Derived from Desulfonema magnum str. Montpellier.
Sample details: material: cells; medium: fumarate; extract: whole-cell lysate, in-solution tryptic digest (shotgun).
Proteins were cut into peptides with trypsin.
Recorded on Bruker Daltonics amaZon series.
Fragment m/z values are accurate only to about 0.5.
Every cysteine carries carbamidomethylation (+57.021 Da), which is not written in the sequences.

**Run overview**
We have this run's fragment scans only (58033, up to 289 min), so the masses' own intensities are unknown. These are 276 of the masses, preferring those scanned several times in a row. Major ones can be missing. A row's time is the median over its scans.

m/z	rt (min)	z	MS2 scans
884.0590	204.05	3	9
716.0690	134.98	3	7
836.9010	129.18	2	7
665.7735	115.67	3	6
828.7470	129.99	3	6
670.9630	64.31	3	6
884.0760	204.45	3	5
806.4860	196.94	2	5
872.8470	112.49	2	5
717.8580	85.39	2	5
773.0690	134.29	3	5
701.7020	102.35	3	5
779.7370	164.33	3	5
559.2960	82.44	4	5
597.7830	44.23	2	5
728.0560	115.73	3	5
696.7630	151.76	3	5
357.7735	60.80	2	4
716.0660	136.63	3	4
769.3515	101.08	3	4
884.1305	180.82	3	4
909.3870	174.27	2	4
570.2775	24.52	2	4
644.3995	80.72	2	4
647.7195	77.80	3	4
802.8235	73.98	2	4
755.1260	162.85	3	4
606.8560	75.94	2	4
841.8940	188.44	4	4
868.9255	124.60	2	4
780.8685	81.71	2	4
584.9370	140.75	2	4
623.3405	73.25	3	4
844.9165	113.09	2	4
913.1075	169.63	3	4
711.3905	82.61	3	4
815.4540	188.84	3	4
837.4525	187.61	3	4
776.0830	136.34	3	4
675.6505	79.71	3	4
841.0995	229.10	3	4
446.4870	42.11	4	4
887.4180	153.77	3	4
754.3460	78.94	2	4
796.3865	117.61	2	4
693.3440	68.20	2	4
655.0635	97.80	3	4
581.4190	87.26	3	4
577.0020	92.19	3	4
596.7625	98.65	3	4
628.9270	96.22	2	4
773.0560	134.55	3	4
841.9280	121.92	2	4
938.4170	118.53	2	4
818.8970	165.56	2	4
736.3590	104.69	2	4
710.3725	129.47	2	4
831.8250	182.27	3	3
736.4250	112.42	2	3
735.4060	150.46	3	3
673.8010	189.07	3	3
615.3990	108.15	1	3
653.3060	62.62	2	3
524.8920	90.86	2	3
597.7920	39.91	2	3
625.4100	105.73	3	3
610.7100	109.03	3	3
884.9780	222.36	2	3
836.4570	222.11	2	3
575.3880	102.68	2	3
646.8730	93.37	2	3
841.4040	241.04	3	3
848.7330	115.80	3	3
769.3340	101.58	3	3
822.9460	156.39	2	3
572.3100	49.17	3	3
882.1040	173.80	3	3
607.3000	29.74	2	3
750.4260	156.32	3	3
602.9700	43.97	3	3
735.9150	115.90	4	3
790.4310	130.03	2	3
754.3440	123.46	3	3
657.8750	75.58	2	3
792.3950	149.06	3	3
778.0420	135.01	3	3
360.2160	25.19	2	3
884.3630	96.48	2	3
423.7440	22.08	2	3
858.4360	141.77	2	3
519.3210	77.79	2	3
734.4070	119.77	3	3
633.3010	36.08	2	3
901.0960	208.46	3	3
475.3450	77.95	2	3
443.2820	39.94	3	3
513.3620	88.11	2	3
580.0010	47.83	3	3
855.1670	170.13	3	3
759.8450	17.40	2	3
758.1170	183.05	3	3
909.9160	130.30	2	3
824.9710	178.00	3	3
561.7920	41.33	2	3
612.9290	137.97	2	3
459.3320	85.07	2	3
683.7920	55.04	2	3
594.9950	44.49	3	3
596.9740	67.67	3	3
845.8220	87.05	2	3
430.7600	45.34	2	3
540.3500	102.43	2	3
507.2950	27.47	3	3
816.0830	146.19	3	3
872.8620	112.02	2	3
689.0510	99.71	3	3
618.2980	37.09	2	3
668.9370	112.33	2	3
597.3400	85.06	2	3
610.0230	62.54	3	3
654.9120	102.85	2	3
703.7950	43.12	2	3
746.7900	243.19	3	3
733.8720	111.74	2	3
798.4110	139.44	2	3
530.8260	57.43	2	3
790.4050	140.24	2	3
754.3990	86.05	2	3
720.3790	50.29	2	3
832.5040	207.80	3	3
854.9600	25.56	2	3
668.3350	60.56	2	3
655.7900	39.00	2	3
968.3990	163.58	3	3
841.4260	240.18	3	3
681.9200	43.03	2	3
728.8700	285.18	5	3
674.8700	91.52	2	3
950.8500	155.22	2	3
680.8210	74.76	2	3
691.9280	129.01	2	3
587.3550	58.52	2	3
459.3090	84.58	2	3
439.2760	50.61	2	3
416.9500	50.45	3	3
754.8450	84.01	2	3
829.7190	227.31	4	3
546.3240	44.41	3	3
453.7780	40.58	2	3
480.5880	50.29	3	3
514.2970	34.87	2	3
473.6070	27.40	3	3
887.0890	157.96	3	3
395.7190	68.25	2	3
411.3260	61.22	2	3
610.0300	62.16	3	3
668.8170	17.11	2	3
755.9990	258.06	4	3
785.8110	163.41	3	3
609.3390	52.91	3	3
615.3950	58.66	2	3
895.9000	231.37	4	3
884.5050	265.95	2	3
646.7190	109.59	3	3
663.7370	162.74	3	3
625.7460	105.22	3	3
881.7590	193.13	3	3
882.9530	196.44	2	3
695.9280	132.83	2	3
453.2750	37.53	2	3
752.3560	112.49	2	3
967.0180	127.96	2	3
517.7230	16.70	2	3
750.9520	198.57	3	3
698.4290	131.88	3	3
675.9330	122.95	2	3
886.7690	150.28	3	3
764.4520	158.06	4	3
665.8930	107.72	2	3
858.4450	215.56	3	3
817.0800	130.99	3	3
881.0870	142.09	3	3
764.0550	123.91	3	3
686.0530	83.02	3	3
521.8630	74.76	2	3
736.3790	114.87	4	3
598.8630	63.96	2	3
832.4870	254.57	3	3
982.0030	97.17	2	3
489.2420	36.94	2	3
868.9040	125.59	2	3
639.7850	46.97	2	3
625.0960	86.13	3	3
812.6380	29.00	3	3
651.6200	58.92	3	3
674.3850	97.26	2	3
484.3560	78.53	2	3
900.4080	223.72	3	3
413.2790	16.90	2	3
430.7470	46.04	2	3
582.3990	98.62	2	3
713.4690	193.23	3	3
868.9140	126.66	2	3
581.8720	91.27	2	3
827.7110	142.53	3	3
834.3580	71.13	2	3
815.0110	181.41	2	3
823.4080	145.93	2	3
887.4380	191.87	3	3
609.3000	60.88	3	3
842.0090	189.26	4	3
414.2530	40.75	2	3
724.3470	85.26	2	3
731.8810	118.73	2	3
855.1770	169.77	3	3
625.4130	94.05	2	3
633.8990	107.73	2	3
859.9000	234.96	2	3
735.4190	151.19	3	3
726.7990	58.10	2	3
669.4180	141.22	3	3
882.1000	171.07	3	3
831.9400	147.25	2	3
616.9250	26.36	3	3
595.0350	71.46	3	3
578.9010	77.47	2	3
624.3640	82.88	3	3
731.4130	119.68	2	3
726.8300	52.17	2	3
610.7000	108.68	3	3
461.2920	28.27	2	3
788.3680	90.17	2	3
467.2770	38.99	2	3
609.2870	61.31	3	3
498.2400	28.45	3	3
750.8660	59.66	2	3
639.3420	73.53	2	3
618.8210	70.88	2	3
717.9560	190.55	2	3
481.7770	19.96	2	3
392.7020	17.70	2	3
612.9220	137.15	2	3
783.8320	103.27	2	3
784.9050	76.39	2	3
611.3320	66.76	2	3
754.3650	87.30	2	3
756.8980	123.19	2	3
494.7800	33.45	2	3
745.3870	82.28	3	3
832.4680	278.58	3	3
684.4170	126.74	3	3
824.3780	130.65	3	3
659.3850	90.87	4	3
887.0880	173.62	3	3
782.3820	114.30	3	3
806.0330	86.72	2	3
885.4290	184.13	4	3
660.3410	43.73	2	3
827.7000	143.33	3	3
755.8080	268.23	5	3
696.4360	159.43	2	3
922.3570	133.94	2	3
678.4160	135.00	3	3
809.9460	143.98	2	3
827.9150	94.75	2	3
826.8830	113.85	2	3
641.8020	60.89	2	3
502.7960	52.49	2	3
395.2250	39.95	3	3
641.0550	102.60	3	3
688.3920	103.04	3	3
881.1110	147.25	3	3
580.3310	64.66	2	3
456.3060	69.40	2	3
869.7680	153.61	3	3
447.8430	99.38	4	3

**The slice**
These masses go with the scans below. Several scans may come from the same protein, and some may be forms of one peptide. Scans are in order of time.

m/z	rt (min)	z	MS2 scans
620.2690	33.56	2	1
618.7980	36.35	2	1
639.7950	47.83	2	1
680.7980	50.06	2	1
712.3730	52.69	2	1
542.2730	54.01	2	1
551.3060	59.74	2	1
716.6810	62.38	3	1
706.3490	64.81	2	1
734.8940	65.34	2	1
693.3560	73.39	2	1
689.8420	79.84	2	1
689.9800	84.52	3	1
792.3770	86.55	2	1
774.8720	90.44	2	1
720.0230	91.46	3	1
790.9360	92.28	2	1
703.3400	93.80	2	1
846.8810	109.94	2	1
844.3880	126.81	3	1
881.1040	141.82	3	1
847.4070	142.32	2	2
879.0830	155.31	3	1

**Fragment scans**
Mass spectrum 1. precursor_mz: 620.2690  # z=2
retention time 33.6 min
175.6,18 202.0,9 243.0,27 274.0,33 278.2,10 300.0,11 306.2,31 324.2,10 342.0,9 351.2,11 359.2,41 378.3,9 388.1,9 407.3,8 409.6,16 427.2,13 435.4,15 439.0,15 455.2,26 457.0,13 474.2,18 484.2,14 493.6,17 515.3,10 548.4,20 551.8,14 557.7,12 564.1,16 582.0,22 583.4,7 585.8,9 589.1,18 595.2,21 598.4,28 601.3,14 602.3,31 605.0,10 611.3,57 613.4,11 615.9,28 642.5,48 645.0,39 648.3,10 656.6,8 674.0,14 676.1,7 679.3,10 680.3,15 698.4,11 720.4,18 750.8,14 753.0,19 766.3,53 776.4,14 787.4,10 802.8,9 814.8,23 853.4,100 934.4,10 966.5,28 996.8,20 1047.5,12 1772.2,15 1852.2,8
Sequence: SGEISSDEEMR - 0.99
From: AMP binding domains-containing protein (dnm_037090, A0A975GNE0)
Identified fragments: 306.2: y2, 435.4: y3, 564.1: y4, 679.3: y5, 766.3: y6, 853.4: y7, 427.2: y7²⁺, 966.5: y8, 548.4: y9²⁺, 274.0: b3, 474.2: b5, 676.1: b7, 934.4: b9, 787.4: b8-H2O, 1047.5: b10-H2O, 359.2: a4, 648.3: a7, 611.3: precursor-H2O²⁺

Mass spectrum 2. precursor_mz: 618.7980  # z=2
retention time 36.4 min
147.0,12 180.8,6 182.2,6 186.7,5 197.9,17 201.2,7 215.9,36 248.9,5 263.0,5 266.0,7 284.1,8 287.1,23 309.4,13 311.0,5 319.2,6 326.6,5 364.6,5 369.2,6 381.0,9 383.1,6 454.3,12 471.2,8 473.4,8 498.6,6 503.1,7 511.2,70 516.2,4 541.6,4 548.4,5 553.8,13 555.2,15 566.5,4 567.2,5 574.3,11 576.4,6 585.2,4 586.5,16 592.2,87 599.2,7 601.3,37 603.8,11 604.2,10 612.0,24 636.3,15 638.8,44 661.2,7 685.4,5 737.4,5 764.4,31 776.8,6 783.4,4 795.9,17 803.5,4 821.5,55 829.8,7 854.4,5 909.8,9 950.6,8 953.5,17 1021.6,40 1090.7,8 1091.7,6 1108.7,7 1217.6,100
Sequence: SQAEGFYAVHK - 0.99
From: Nucleoside diphosphate kinase (Ndk, A0A975BSP0)
Identified fragments: 147.0: y1, 284.1: y2, 454.3: y4, 309.4: y5²⁺, 764.4: y6, 821.5: y7, 950.6: y8, 1021.6: y9, 511.2: y9²⁺, 215.9: b2, 287.1: b3, 473.4: b5, 783.4: b7, 854.4: b8, 953.5: b9, 1090.7: b10, 803.5: y7-H2O, 197.9: b2-H2O, 1091.7: b10 M+1

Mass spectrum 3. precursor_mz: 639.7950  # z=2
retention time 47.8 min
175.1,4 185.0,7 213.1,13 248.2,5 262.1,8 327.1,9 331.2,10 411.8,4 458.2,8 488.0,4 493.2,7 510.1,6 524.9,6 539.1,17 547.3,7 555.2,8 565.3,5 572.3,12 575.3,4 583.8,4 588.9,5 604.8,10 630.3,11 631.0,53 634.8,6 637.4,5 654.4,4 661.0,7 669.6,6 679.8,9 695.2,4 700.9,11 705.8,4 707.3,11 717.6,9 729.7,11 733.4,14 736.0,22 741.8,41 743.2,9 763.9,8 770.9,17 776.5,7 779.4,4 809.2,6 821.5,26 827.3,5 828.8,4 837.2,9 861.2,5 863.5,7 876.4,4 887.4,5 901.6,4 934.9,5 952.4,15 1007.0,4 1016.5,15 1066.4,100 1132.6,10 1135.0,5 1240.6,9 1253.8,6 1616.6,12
Sequence: IVNMNCDAVDK - 0.99
From: Pyruvate:ferredoxin oxidoreductase (por1, A0A975BMI6)
Identified fragments: 262.1: y2, 547.3: y5, 707.3: y6, 821.5: y7, 952.4: y8, 1066.4: y9, 213.1: b2, 327.1: b3, 458.2: b4, 572.3: b5, 1132.6: b10, 555.2: b5-NH3, 631.0: precursor-H2O²⁺

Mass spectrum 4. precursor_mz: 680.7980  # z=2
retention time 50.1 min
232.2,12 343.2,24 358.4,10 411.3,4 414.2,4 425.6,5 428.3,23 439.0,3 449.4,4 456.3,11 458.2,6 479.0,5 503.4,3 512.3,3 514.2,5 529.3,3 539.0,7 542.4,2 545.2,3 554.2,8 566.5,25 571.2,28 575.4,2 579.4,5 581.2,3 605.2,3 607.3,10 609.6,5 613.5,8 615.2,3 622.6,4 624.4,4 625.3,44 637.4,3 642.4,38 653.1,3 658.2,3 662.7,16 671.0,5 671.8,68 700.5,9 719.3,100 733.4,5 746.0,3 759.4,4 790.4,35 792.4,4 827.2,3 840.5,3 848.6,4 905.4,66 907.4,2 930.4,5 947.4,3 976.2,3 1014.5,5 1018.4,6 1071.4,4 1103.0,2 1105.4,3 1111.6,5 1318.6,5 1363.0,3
Sequence: LDNIDAPCDDGR - 0.99
From: Pyruvate:ferredoxin oxidoreductase (por1, A0A975BMI6)
Identified fragments: 232.2: y2, 719.3: y6, 790.4: y7, 905.4: y8, 1018.4: y9, 343.2: b3, 456.3: b4, 571.2: b5, 642.4: b6, 1014.5: b9, 605.2: y5-NH3, 554.2: b5-NH3, 625.3: b6-NH3, 1111.6: b10-H2O, 428.3: a4, 671.8: precursor-H2O²⁺

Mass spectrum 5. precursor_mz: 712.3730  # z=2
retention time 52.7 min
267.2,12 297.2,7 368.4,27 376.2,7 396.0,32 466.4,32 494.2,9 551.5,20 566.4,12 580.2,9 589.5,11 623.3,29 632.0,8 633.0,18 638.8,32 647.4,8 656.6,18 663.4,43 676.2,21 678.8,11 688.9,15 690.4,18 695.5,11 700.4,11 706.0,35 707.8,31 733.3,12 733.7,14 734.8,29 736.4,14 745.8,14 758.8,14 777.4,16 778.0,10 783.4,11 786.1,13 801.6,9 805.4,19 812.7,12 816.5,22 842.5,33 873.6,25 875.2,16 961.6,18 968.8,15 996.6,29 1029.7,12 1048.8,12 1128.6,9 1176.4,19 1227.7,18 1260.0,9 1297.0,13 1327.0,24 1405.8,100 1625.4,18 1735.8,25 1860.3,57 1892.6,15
Sequence: VPVVVGHICSGATK - 0.99
From: Amino acid ABC transporter, substrate-binding protein (dnm_011280, A0A975GKZ2)
Identified fragments: 376.2: y4, 623.3: y6, 736.4: y7, 873.6: y8, 1029.7: y10, 1128.6: y11, 1227.7: y12, 494.2: b5, 551.5: b6, 801.6: b8, 961.6: b9, 1048.8: b10, 783.4: b8-H2O

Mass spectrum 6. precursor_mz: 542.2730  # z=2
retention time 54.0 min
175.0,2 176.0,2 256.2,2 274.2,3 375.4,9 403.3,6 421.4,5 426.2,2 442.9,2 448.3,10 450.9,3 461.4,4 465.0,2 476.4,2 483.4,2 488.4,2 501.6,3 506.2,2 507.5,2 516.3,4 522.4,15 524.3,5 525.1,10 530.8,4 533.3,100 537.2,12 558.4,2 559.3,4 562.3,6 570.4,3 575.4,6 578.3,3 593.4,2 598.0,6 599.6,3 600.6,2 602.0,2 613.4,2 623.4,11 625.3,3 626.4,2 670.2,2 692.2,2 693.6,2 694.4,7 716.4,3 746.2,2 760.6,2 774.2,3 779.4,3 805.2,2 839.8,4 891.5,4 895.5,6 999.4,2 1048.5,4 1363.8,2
Sequence: GMSNATFTVR - 0.99
From: Large ribosomal subunit protein bL19 (rplS, A0A975BLA0)
Identified fragments: 274.2: y2, 375.4: y3, 522.4: y4, 623.4: y5, 694.4: y6, 895.5: y8, 448.3: y8²⁺, 461.4: b5, 562.3: b6, 891.5: b9-H2O, 533.3: precursor-H2O²⁺

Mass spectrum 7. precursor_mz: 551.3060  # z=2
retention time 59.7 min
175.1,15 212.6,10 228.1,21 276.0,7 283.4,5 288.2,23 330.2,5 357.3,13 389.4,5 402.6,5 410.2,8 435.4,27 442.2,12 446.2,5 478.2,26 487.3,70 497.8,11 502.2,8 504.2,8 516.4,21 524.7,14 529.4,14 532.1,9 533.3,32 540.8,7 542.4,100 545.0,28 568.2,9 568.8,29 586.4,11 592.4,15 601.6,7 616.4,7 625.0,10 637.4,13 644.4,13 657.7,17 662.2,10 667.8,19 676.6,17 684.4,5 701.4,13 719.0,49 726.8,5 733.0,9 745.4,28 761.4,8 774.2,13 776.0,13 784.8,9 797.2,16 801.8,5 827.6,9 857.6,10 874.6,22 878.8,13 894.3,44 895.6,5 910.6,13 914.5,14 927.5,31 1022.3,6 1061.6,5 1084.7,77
Sequence: GAVETQDLIR - 0.99
From: Tungsten-containing aldehyde:ferredoxin oxidoreductase (bamB, A0A975BT57)
Identified fragments: 175.1: y1, 288.2: y2, 516.4: y4, 644.4: y5, 745.4: y6, 874.6: y7, 487.3: y8²⁺, 228.1: b3, 357.3: b4, 586.4: b6, 701.4: b7, 927.5: b9, 568.2: b6-H2O, 684.4: b7-NH3, 542.4: precursor-H2O²⁺

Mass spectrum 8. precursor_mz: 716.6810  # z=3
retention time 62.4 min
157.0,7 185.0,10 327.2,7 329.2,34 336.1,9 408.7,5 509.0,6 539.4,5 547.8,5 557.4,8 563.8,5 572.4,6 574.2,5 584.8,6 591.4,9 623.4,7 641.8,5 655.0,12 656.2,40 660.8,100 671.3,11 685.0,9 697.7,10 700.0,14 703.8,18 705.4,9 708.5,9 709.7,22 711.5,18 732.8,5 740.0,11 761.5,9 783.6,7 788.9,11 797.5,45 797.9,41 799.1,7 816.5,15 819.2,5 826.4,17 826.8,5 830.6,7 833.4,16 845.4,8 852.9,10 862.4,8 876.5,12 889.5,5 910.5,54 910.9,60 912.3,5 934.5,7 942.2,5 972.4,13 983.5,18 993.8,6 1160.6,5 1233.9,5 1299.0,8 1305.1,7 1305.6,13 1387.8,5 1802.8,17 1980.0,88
Sequence: PAPCEAEVISHQSAVQDPGR - 0.99
From: Electron transfer flavoprotein subunit alpha (etfA1, A0A975BP58)
Identified fragments: 329.2: y3, 572.4: y5, 671.3: y6, 336.1: y6²⁺, 547.8: y10²⁺, 591.4: y11²⁺, 697.7: y13²⁺, 797.5: y15²⁺, 862.4: y16²⁺, 942.2: y17²⁺, 1980.0: y18, 703.8: b13²⁺, 910.9: b17²⁺, 157.0: y1-H2O, 1802.8: b17-NH3, 826.4: a8, 655.0: y18-H2O³⁺ or y18-NH3³⁺, 660.8: b12²⁺ or y18³⁺, 852.9: b16²⁺ or y16-H2O²⁺

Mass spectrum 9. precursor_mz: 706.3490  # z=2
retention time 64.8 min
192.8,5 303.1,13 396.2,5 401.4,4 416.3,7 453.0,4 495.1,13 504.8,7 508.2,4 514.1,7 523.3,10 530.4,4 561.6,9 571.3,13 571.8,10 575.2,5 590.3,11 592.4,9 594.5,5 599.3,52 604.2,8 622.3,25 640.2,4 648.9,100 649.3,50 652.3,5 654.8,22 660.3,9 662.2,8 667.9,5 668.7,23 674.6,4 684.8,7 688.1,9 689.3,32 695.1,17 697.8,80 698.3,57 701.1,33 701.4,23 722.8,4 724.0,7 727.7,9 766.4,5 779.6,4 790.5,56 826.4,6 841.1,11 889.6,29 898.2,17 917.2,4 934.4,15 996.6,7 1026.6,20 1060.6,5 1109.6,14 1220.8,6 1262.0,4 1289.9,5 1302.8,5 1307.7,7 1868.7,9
Sequence: DVGNHVTCIIGAR - 0.99
From: Oxidoreductase domain-containing protein (dnm_073740, A0A975BTD4)
Identified fragments: 303.1: y3, 416.3: y4, 689.3: y6, 790.5: y7, 889.6: y8, 1026.6: y9, 514.1: y9²⁺, 571.3: y10²⁺, 599.3: y11²⁺, 648.9: y12²⁺, 523.3: b5, 622.3: b6, 996.6: b9, 1109.6: b10, 504.8: y9-H2O²⁺, 590.3: y11-H2O²⁺, 604.2: b6-H2O, 1220.8: b12-NH3, 594.5: a6, 697.8: precursor-H2O²⁺, 698.3: precursor-NH3²⁺

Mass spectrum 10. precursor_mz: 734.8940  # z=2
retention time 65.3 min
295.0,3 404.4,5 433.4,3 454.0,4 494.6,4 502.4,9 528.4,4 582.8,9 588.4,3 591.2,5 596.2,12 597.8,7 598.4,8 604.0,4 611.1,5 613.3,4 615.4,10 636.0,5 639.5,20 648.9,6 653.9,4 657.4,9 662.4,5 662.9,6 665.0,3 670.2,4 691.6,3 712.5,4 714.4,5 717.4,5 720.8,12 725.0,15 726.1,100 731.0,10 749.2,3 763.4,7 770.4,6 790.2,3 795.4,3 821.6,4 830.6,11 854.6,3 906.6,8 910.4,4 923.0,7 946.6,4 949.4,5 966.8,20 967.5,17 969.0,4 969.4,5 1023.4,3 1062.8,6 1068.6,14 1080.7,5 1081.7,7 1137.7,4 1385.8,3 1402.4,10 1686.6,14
Sequence: GVMLTHTNLIGNAK - 0.99
From: AMP binding domains-containing protein (dnm_037090, A0A975GNE0)
Identified fragments: 615.4: y6, 830.6: y8, 1068.6: y10, 639.5: b6, 854.6: b8, 1080.7: b10, 1137.7: b11, 598.4: y6-NH3, 1062.8: b10-H2O, 502.4: y5 or b5, 967.5: y9 or b9, 726.1: precursor-H2O²⁺

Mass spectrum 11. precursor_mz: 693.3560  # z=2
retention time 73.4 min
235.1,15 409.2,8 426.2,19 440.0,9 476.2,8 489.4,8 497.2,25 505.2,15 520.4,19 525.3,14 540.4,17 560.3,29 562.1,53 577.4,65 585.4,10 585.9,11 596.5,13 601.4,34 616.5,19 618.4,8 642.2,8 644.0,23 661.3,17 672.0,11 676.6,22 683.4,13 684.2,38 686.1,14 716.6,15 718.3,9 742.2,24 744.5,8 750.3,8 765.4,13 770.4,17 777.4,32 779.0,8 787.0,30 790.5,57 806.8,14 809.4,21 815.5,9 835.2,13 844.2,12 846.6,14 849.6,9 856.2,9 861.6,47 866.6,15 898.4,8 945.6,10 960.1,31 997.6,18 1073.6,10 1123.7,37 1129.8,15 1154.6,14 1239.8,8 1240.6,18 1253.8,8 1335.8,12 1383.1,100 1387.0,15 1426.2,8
Sequence: YVYVANVGMGANK - 0.99
From: Pyruvate:ferredoxin oxidoreductase (por1, A0A975BMI6)
Identified fragments: 520.4: y5, 577.4: y6, 676.6: y7, 790.5: y8, 861.6: y9, 1123.7: y11, 426.2: b3, 525.3: b4, 596.5: b5, 809.4: b7, 866.6: b8, 997.6: b9, 1239.8: b12, 560.3: y6-NH3, 849.6: b8-NH3, 235.1: a2, 684.2: precursor-H2O²⁺

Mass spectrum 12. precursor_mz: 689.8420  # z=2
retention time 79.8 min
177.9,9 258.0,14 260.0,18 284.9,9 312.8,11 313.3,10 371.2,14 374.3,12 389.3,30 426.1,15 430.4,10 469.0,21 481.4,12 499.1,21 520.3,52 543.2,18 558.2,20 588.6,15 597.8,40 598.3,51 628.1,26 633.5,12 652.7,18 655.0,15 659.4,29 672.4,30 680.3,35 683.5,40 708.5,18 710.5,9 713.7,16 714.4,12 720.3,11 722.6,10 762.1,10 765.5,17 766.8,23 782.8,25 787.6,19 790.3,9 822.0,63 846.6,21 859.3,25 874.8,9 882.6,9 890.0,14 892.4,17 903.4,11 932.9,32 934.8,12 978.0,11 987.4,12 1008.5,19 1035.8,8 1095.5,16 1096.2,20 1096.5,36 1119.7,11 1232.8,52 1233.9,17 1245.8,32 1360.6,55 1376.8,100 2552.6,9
Sequence: LAVSGACEAMEIK - 0.99
From: Uncharacterized protein (dnm_087910, A0A975BWC2)
Identified fragments: 389.3: y3, 520.3: y4, 720.3: y6, 1008.5: y9, 1095.5: y10, 597.8: y11²⁺, 633.5: y12²⁺, 371.2: b4, 659.4: b7, 859.3: b9, 1119.7: b11, 1232.8: b12, 481.4: b6-H2O, 1233.9: b12 M+1

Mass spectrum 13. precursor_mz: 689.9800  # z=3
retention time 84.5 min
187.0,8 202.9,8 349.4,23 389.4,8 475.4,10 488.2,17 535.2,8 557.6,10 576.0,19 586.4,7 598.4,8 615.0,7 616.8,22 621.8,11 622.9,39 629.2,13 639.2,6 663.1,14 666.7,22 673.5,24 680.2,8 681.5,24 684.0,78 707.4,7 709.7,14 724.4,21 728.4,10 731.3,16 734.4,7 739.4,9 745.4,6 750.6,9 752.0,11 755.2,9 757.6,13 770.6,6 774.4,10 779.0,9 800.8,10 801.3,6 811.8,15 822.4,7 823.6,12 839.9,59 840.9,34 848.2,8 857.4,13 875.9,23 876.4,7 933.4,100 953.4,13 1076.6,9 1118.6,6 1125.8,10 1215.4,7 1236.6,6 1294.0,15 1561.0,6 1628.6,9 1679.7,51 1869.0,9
Sequence: AMDAGCDDYDTKPIELPR via the M+1 peak - 0.99
From: Two component system response regulator (dnm_041180, A0A975GNS6)
Identified fragments: 724.4: y6, 953.4: y8, 731.3: y12²⁺, 488.2: y12³⁺, 811.8: y13²⁺, 839.9: y14²⁺, 875.9: y15²⁺, 933.4: y16²⁺, 202.9: b2, 389.4: b4, 557.6: b10²⁺, 1215.4: b11, 707.4: y6-NH3, 684.0: precursor-H2O³⁺

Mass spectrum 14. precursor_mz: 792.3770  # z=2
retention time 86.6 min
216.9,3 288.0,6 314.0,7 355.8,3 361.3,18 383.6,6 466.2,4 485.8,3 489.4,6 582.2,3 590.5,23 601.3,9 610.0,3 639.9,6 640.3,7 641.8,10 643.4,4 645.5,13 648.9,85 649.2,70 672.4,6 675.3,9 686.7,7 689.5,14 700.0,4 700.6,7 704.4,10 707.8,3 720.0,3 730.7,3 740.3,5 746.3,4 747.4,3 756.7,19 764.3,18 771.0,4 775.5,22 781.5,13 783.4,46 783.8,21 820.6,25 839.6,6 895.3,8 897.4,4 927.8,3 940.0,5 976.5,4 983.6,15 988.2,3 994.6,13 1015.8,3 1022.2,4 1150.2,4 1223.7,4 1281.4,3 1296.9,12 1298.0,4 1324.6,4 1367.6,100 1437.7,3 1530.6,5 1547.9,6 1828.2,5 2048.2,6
Sequence: SEAPTDYMVTQTIK - 0.99
From: DUF4198 (dnm_028700, A0A975GMF4)
Identified fragments: 361.3: y3, 489.4: y4, 590.5: y5, 689.5: y6, 820.6: y7, 983.6: y8, 1296.9: y11, 648.9: y11²⁺, 1367.6: y12, 288.0: b3, 601.3: b6, 764.3: b7, 895.3: b8, 994.6: b9, 1223.7: b11, 1324.6: b12, 1437.7: b13, 672.4: y6-NH3, 639.9: y11-H2O²⁺, 675.3: y12-H2O²⁺, 746.3: b7-H2O, 976.5: b9-H2O, 783.4: precursor-H2O²⁺, 1298.0: y11 M+1

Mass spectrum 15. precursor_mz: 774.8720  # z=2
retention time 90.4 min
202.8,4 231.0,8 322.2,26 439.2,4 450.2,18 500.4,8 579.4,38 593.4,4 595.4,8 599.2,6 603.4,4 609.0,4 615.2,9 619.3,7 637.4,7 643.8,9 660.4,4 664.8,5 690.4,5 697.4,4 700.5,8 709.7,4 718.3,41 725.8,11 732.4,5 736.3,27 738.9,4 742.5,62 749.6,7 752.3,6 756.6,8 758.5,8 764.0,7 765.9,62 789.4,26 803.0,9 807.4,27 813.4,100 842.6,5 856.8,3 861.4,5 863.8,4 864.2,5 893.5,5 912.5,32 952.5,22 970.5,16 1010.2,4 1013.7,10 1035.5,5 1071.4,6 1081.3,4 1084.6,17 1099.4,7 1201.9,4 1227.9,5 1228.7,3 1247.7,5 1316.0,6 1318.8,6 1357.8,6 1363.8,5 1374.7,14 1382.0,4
Sequence: TEAYATVAYEQFR - 0.99
From: Pyridoxal-phosphate dependent enzyme domain-containing protein (dnm_022990, A0A975GMX3)
Identified fragments: 322.2: y2, 450.2: y3, 579.4: y4, 742.5: y5, 813.4: y6, 912.5: y7, 1013.7: y8, 1084.6: y9, 1247.7: y10, 1318.8: y11, 231.0: b2, 637.4: b6, 736.3: b7, 807.4: b8, 970.5: b9, 1099.4: b10, 1374.7: b12, 615.2: y10-H2O²⁺, 619.3: b6-H2O, 718.3: b7-H2O, 789.4: b8-H2O, 952.5: b9-H2O, 765.9: precursor-H2O²⁺

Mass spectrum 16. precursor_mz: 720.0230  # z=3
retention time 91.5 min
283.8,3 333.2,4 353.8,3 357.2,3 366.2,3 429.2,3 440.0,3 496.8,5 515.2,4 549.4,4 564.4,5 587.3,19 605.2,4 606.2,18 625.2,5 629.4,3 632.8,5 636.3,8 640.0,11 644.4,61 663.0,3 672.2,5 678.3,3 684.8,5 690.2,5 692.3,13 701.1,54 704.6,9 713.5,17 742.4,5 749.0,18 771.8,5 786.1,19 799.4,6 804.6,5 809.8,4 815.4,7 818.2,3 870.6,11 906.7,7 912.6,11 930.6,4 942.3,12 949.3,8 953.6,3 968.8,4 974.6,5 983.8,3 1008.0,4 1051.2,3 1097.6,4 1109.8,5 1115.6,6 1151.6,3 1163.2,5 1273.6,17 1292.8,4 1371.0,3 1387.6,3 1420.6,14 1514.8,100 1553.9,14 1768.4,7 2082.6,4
Sequence: KISEECQGENLILGPVEDK - 0.90
From: Acetyl-CoA decarbonylase/synthase complex, subunit delta (cdhD, A0A975BGJ1)
Identified fragments: 644.4: y6, 870.6: y8, 1097.6: y10, 549.4: y10²⁺, 701.1: b12²⁺, 1514.8: b13, 949.3: b17²⁺, 906.7: y16-H2O²⁺, 692.3: b12-H2O²⁺, 749.0: b13-H2O²⁺, 587.3: y5 or b5, 636.3: b11-H2O²⁺ or b11-NH3²⁺, 1553.9: b14-H2O or y14-H2O

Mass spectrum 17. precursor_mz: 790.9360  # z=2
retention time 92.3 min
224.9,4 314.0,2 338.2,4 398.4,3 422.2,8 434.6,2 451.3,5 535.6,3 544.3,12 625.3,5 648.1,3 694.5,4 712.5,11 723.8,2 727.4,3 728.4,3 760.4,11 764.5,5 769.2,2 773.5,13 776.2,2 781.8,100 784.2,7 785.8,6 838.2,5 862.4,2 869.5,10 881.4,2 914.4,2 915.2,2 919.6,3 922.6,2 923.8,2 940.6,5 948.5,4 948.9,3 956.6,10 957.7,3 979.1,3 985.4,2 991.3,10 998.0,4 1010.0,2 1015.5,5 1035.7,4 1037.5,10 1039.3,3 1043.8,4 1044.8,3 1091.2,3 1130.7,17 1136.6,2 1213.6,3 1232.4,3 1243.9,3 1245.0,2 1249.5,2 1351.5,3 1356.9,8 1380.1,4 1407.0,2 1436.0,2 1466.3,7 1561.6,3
Sequence: HSLISSSPIDVNLAK - 0.99
From: Acetyl-CoA decarbonylase/synthase complex, subunit delta (cdhD, A0A975BGJ1)
Identified fragments: 544.3: y5, 869.5: y8, 956.6: y9, 1043.8: y10, 1130.7: y11, 1356.9: y13, 224.9: b2, 338.2: b3, 451.3: b4, 625.3: b6, 712.5: b7, 922.6: b9, 1037.5: b10, 1136.6: b11, 694.5: b7-H2O, 781.8: precursor-H2O²⁺, 957.7: y9 M+1, 1044.8: y10 M+1

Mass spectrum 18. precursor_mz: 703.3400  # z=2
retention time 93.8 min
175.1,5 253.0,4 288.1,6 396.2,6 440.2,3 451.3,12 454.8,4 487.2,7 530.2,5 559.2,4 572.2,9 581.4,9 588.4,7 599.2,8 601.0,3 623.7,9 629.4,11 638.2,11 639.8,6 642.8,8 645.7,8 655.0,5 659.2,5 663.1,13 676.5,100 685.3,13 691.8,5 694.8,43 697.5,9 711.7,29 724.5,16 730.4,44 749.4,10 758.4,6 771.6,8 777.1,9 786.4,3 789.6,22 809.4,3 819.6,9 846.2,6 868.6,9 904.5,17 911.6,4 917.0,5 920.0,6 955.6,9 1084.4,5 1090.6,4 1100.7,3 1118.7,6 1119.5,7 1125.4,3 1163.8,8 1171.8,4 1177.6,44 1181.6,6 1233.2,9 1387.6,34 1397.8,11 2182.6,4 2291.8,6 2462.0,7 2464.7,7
Sequence: LDSGEDLPQYLR - 0.99
From: Fumarate hydratase class I (fumA, A0A975BU05)
Identified fragments: 175.1: y1, 451.3: y3, 676.5: y5, 789.6: y6, 904.5: y7, 1090.6: y9, 1177.6: y10, 730.4: b7, 955.6: b9, 1118.7: b10, 599.2: b6-H2O, 809.4: b8-H2O, 1100.7: b10-H2O, 694.8: precursor-H2O²⁺

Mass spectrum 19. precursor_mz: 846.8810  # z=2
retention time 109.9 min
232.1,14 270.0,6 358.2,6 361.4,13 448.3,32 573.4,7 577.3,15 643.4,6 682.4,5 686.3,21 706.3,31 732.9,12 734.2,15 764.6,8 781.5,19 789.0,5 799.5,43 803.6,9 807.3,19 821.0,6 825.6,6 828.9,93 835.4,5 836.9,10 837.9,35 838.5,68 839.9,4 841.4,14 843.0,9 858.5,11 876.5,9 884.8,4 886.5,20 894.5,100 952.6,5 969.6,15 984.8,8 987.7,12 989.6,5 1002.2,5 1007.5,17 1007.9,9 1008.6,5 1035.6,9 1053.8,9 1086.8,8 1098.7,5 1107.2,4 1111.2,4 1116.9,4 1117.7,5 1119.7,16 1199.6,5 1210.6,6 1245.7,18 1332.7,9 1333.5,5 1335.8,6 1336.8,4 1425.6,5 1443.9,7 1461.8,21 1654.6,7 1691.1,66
Sequence: DIESQLLSTEESEGR - 0.99
From: Adenylylsulfate reductase, subunit beta (aprB, A0A975BTT8)
Identified fragments: 232.1: y2, 361.4: y3, 448.3: y4, 577.3: y5, 706.3: y6, 807.3: y7, 894.5: y8, 1007.5: y9, 1335.8: y12, 732.9: y13²⁺, 358.2: b3, 573.4: b5, 686.3: b6, 799.5: b7, 886.5: b8, 987.7: b9, 1245.7: b11, 1332.7: b12, 1461.8: b13, 876.5: y8-H2O, 989.6: y9-H2O, 781.5: b7-H2O, 969.6: b9-H2O, 1098.7: b10-H2O, 858.5: a8, 837.9: precursor-H2O²⁺, 1336.8: y12 M+1

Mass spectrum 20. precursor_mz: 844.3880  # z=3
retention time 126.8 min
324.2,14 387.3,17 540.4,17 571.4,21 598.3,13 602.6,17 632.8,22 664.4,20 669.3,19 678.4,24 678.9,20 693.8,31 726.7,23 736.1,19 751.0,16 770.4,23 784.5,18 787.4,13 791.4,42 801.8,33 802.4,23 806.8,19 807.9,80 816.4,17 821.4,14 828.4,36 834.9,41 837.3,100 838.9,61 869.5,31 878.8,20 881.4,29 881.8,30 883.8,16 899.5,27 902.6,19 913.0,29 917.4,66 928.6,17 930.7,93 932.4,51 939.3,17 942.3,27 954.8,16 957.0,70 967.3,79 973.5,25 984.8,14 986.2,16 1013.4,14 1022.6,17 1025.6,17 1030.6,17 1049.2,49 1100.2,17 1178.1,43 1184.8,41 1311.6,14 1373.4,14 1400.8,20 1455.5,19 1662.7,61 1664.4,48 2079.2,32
Sequence: TKEPGALGDPLYLDMCTAYMER - 0.90
From: Pyruvate:ferredoxin oxidoreductase (por1, A0A975BMI6)
Identified fragments: 598.3: y4, 669.3: y5, 770.4: y6, 930.7: y7, 1662.7: y13, 869.5: b9, 540.4: b11²⁺, 678.4: b13²⁺, 736.1: b14²⁺, 801.8: b15²⁺, 881.8: b16²⁺, 932.4: b17²⁺, 967.3: b18²⁺, 1049.2: b19²⁺, 726.7: y11²⁺ or b14-H2O²⁺, 838.9: precursor-H2O³⁺

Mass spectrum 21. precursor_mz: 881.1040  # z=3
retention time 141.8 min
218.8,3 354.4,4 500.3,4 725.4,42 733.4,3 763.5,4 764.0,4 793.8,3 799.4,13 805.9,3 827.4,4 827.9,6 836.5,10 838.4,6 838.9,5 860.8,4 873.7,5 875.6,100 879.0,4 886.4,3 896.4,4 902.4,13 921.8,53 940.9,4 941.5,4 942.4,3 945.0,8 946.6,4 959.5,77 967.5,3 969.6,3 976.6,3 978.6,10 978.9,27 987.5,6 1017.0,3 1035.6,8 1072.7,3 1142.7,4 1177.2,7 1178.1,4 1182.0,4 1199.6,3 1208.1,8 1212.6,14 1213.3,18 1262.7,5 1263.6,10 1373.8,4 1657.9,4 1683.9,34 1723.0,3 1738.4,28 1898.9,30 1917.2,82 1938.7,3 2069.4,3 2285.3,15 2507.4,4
Relative to scan 19, this peptide measures about 948.54 Da heavier. Shared peaks include that scan's b7, b8 and b9.
Sequence: DIESQLLSTEESEGRELPKPIATV - 0.99
From: Adenylylsulfate reductase, subunit beta (aprB, A0A975BTT8)
Identified fragments: 500.3: y5, 725.4: y7, 967.5: y9, 763.5: y14²⁺, 827.9: y15²⁺, 921.8: y17²⁺, 978.9: y18²⁺, 2069.4: y19, 733.4: y20³⁺, 1142.7: y21²⁺, 1263.6: y23²⁺, 799.4: b7, 886.4: b8, 987.5: b9, 902.4: b16²⁺, 1917.2: b17, 1262.7: b23²⁺, 1657.9: b15-NH3, 1898.9: b17-H2O, 2507.4: b23-NH3, 836.5: b23-H2O³⁺ or b23-NH3³⁺, 875.6: precursor-H2O³⁺

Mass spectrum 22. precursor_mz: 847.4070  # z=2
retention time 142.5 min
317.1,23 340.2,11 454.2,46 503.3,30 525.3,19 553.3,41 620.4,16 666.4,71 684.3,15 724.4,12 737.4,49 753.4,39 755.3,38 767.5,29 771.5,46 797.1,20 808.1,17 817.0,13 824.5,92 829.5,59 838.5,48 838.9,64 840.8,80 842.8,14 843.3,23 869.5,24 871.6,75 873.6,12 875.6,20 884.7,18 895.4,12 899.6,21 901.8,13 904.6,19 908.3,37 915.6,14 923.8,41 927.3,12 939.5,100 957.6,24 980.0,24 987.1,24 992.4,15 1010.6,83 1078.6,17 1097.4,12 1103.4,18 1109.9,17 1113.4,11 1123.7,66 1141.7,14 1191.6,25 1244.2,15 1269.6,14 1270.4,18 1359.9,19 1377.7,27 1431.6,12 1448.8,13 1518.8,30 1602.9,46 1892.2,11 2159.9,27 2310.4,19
Sequence: EGIGDVLADGTYWAAR - 0.99
From: Tungsten-containing aldehyde:ferredoxin oxidoreductase (bamB, A0A975BT57)
Identified fragments: 503.3: y4, 666.4: y5, 767.5: y6, 824.5: y7, 939.5: y8, 1010.6: y9, 1123.7: y10, 684.3: b7, 1191.6: b12, 1377.7: b13, 1448.8: b14, 340.2: b4-NH3, 454.2: b5-H2O, 553.3: b6-H2O, 737.4: b8-H2O, 838.5: precursor-H2O²⁺

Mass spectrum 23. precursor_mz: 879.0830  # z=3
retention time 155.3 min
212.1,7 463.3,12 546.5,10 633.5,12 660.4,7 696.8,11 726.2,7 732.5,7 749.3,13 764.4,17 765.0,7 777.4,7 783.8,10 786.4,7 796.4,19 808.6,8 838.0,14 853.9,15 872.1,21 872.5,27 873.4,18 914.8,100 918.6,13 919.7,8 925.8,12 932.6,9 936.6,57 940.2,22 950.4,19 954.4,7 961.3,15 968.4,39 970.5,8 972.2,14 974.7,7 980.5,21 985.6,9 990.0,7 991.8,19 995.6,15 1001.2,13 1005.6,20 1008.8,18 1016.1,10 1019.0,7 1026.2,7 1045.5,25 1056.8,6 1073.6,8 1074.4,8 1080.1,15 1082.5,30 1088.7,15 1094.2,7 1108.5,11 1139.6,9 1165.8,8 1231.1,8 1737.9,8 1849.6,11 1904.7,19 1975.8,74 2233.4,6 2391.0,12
Sequence: NPFILDSKEPDDSLQEFLSGEVR - 0.90
From: Pyruvate:ferredoxin oxidoreductase (por1, A0A975BMI6)
Identified fragments: 660.4: y6, 936.6: y8, 796.4: y14²⁺, 968.4: y17²⁺, 1026.2: y18²⁺, 1082.5: y19²⁺, 212.1: b2, 786.4: b14²⁺, 914.8: b16²⁺, 1975.8: b17, 1088.7: b19²⁺, 1231.1: b22²⁺, 1073.6: y19-H2O²⁺, 777.4: b14-H2O²⁺

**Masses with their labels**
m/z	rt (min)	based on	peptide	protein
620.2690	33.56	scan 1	SGEISSDEEMR	AMP binding domains-containing protein (A0A975GNE0)
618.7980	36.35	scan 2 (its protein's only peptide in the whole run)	SQAEGFYAVHK	Ndk (rests on one peptide)
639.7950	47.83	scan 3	IVNMNCDAVDK	por1
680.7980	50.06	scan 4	LDNIDAPCDDGR	por1
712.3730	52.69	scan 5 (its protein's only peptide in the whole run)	VPVVVGHICSGATK	Amino acid ABC transporter, substrate-binding protein (A0A975GKZ2) (rests on one peptide)
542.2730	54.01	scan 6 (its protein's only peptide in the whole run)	GMSNATFTVR	rplS (rests on one peptide)
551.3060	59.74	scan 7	GAVETQDLIR	bamB
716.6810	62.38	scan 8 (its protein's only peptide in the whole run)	PAPCEAEVISHQSAVQDPGR	etfA1 (rests on one peptide)
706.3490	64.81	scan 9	DVGNHVTCIIGAR	Oxidoreductase domain-containing protein (A0A975BTD4)
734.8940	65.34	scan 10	GVMLTHTNLIGNAK	AMP binding domains-containing protein (A0A975GNE0)
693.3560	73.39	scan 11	YVYVANVGMGANK	por1
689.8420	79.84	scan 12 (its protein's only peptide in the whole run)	LAVSGACEAMEIK	Uncharacterized protein (A0A975BWC2) (rests on one peptide)
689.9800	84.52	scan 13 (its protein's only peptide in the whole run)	AMDAGCDDYDTKPIELPR via the M+1 peak	Two component system response regulator (A0A975GNS6) (rests on one peptide)
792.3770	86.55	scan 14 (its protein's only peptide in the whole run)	SEAPTDYMVTQTIK	DUF4198 (A0A975GMF4) (rests on one peptide)
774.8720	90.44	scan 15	TEAYATVAYEQFR	Pyridoxal-phosphate dependent enzyme domain-containing protein (A0A975GMX3)
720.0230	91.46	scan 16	KISEECQGENLILGPVEDK	cdhD
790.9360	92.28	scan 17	HSLISSSPIDVNLAK	cdhD
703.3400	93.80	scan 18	LDSGEDLPQYLR	fumA
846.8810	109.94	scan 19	DIESQLLSTEESEGR	aprB
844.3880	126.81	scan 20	TKEPGALGDPLYLDMCTAYMER	por1
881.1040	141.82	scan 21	DIESQLLSTEESEGRELPKPIATV	aprB
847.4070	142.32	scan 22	EGIGDVLADGTYWAAR	bamB
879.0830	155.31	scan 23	NPFILDSKEPDDSLQEFLSGEVR	por1

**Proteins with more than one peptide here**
- Scans 1 and 10: 2 peptides of AMP binding domains-containing protein (dnm_037090, A0A975GNE0). These scans cover residues 213-226 and 496-506 of its 560 residues.
- Scans 3, 4, 11, 20 and 23: 5 peptides of Pyruvate:ferredoxin oxidoreductase (por1, A0A975BMI6). These scans cover residues 330-351, 597-607, 1033-1045, 1110-1132 and 1203-1214 of its 1217 residues.
- Scans 7 and 22: 2 peptides of Tungsten-containing aldehyde:ferredoxin oxidoreductase (bamB, A0A975BT57). These scans cover residues 142-151 and 400-415 of its 656 residues.
- Scans 16 and 17: 2 peptides of Acetyl-CoA decarbonylase/synthase complex, subunit delta (cdhD, A0A975BGJ1). These scans cover residues 143-161 and 175-189 of its 516 residues.
- Scans 19 and 21: 2 peptides of Adenylylsulfate reductase, subunit beta (aprB, A0A975BTT8). These scans cover residues 122-145 of its 145 residues.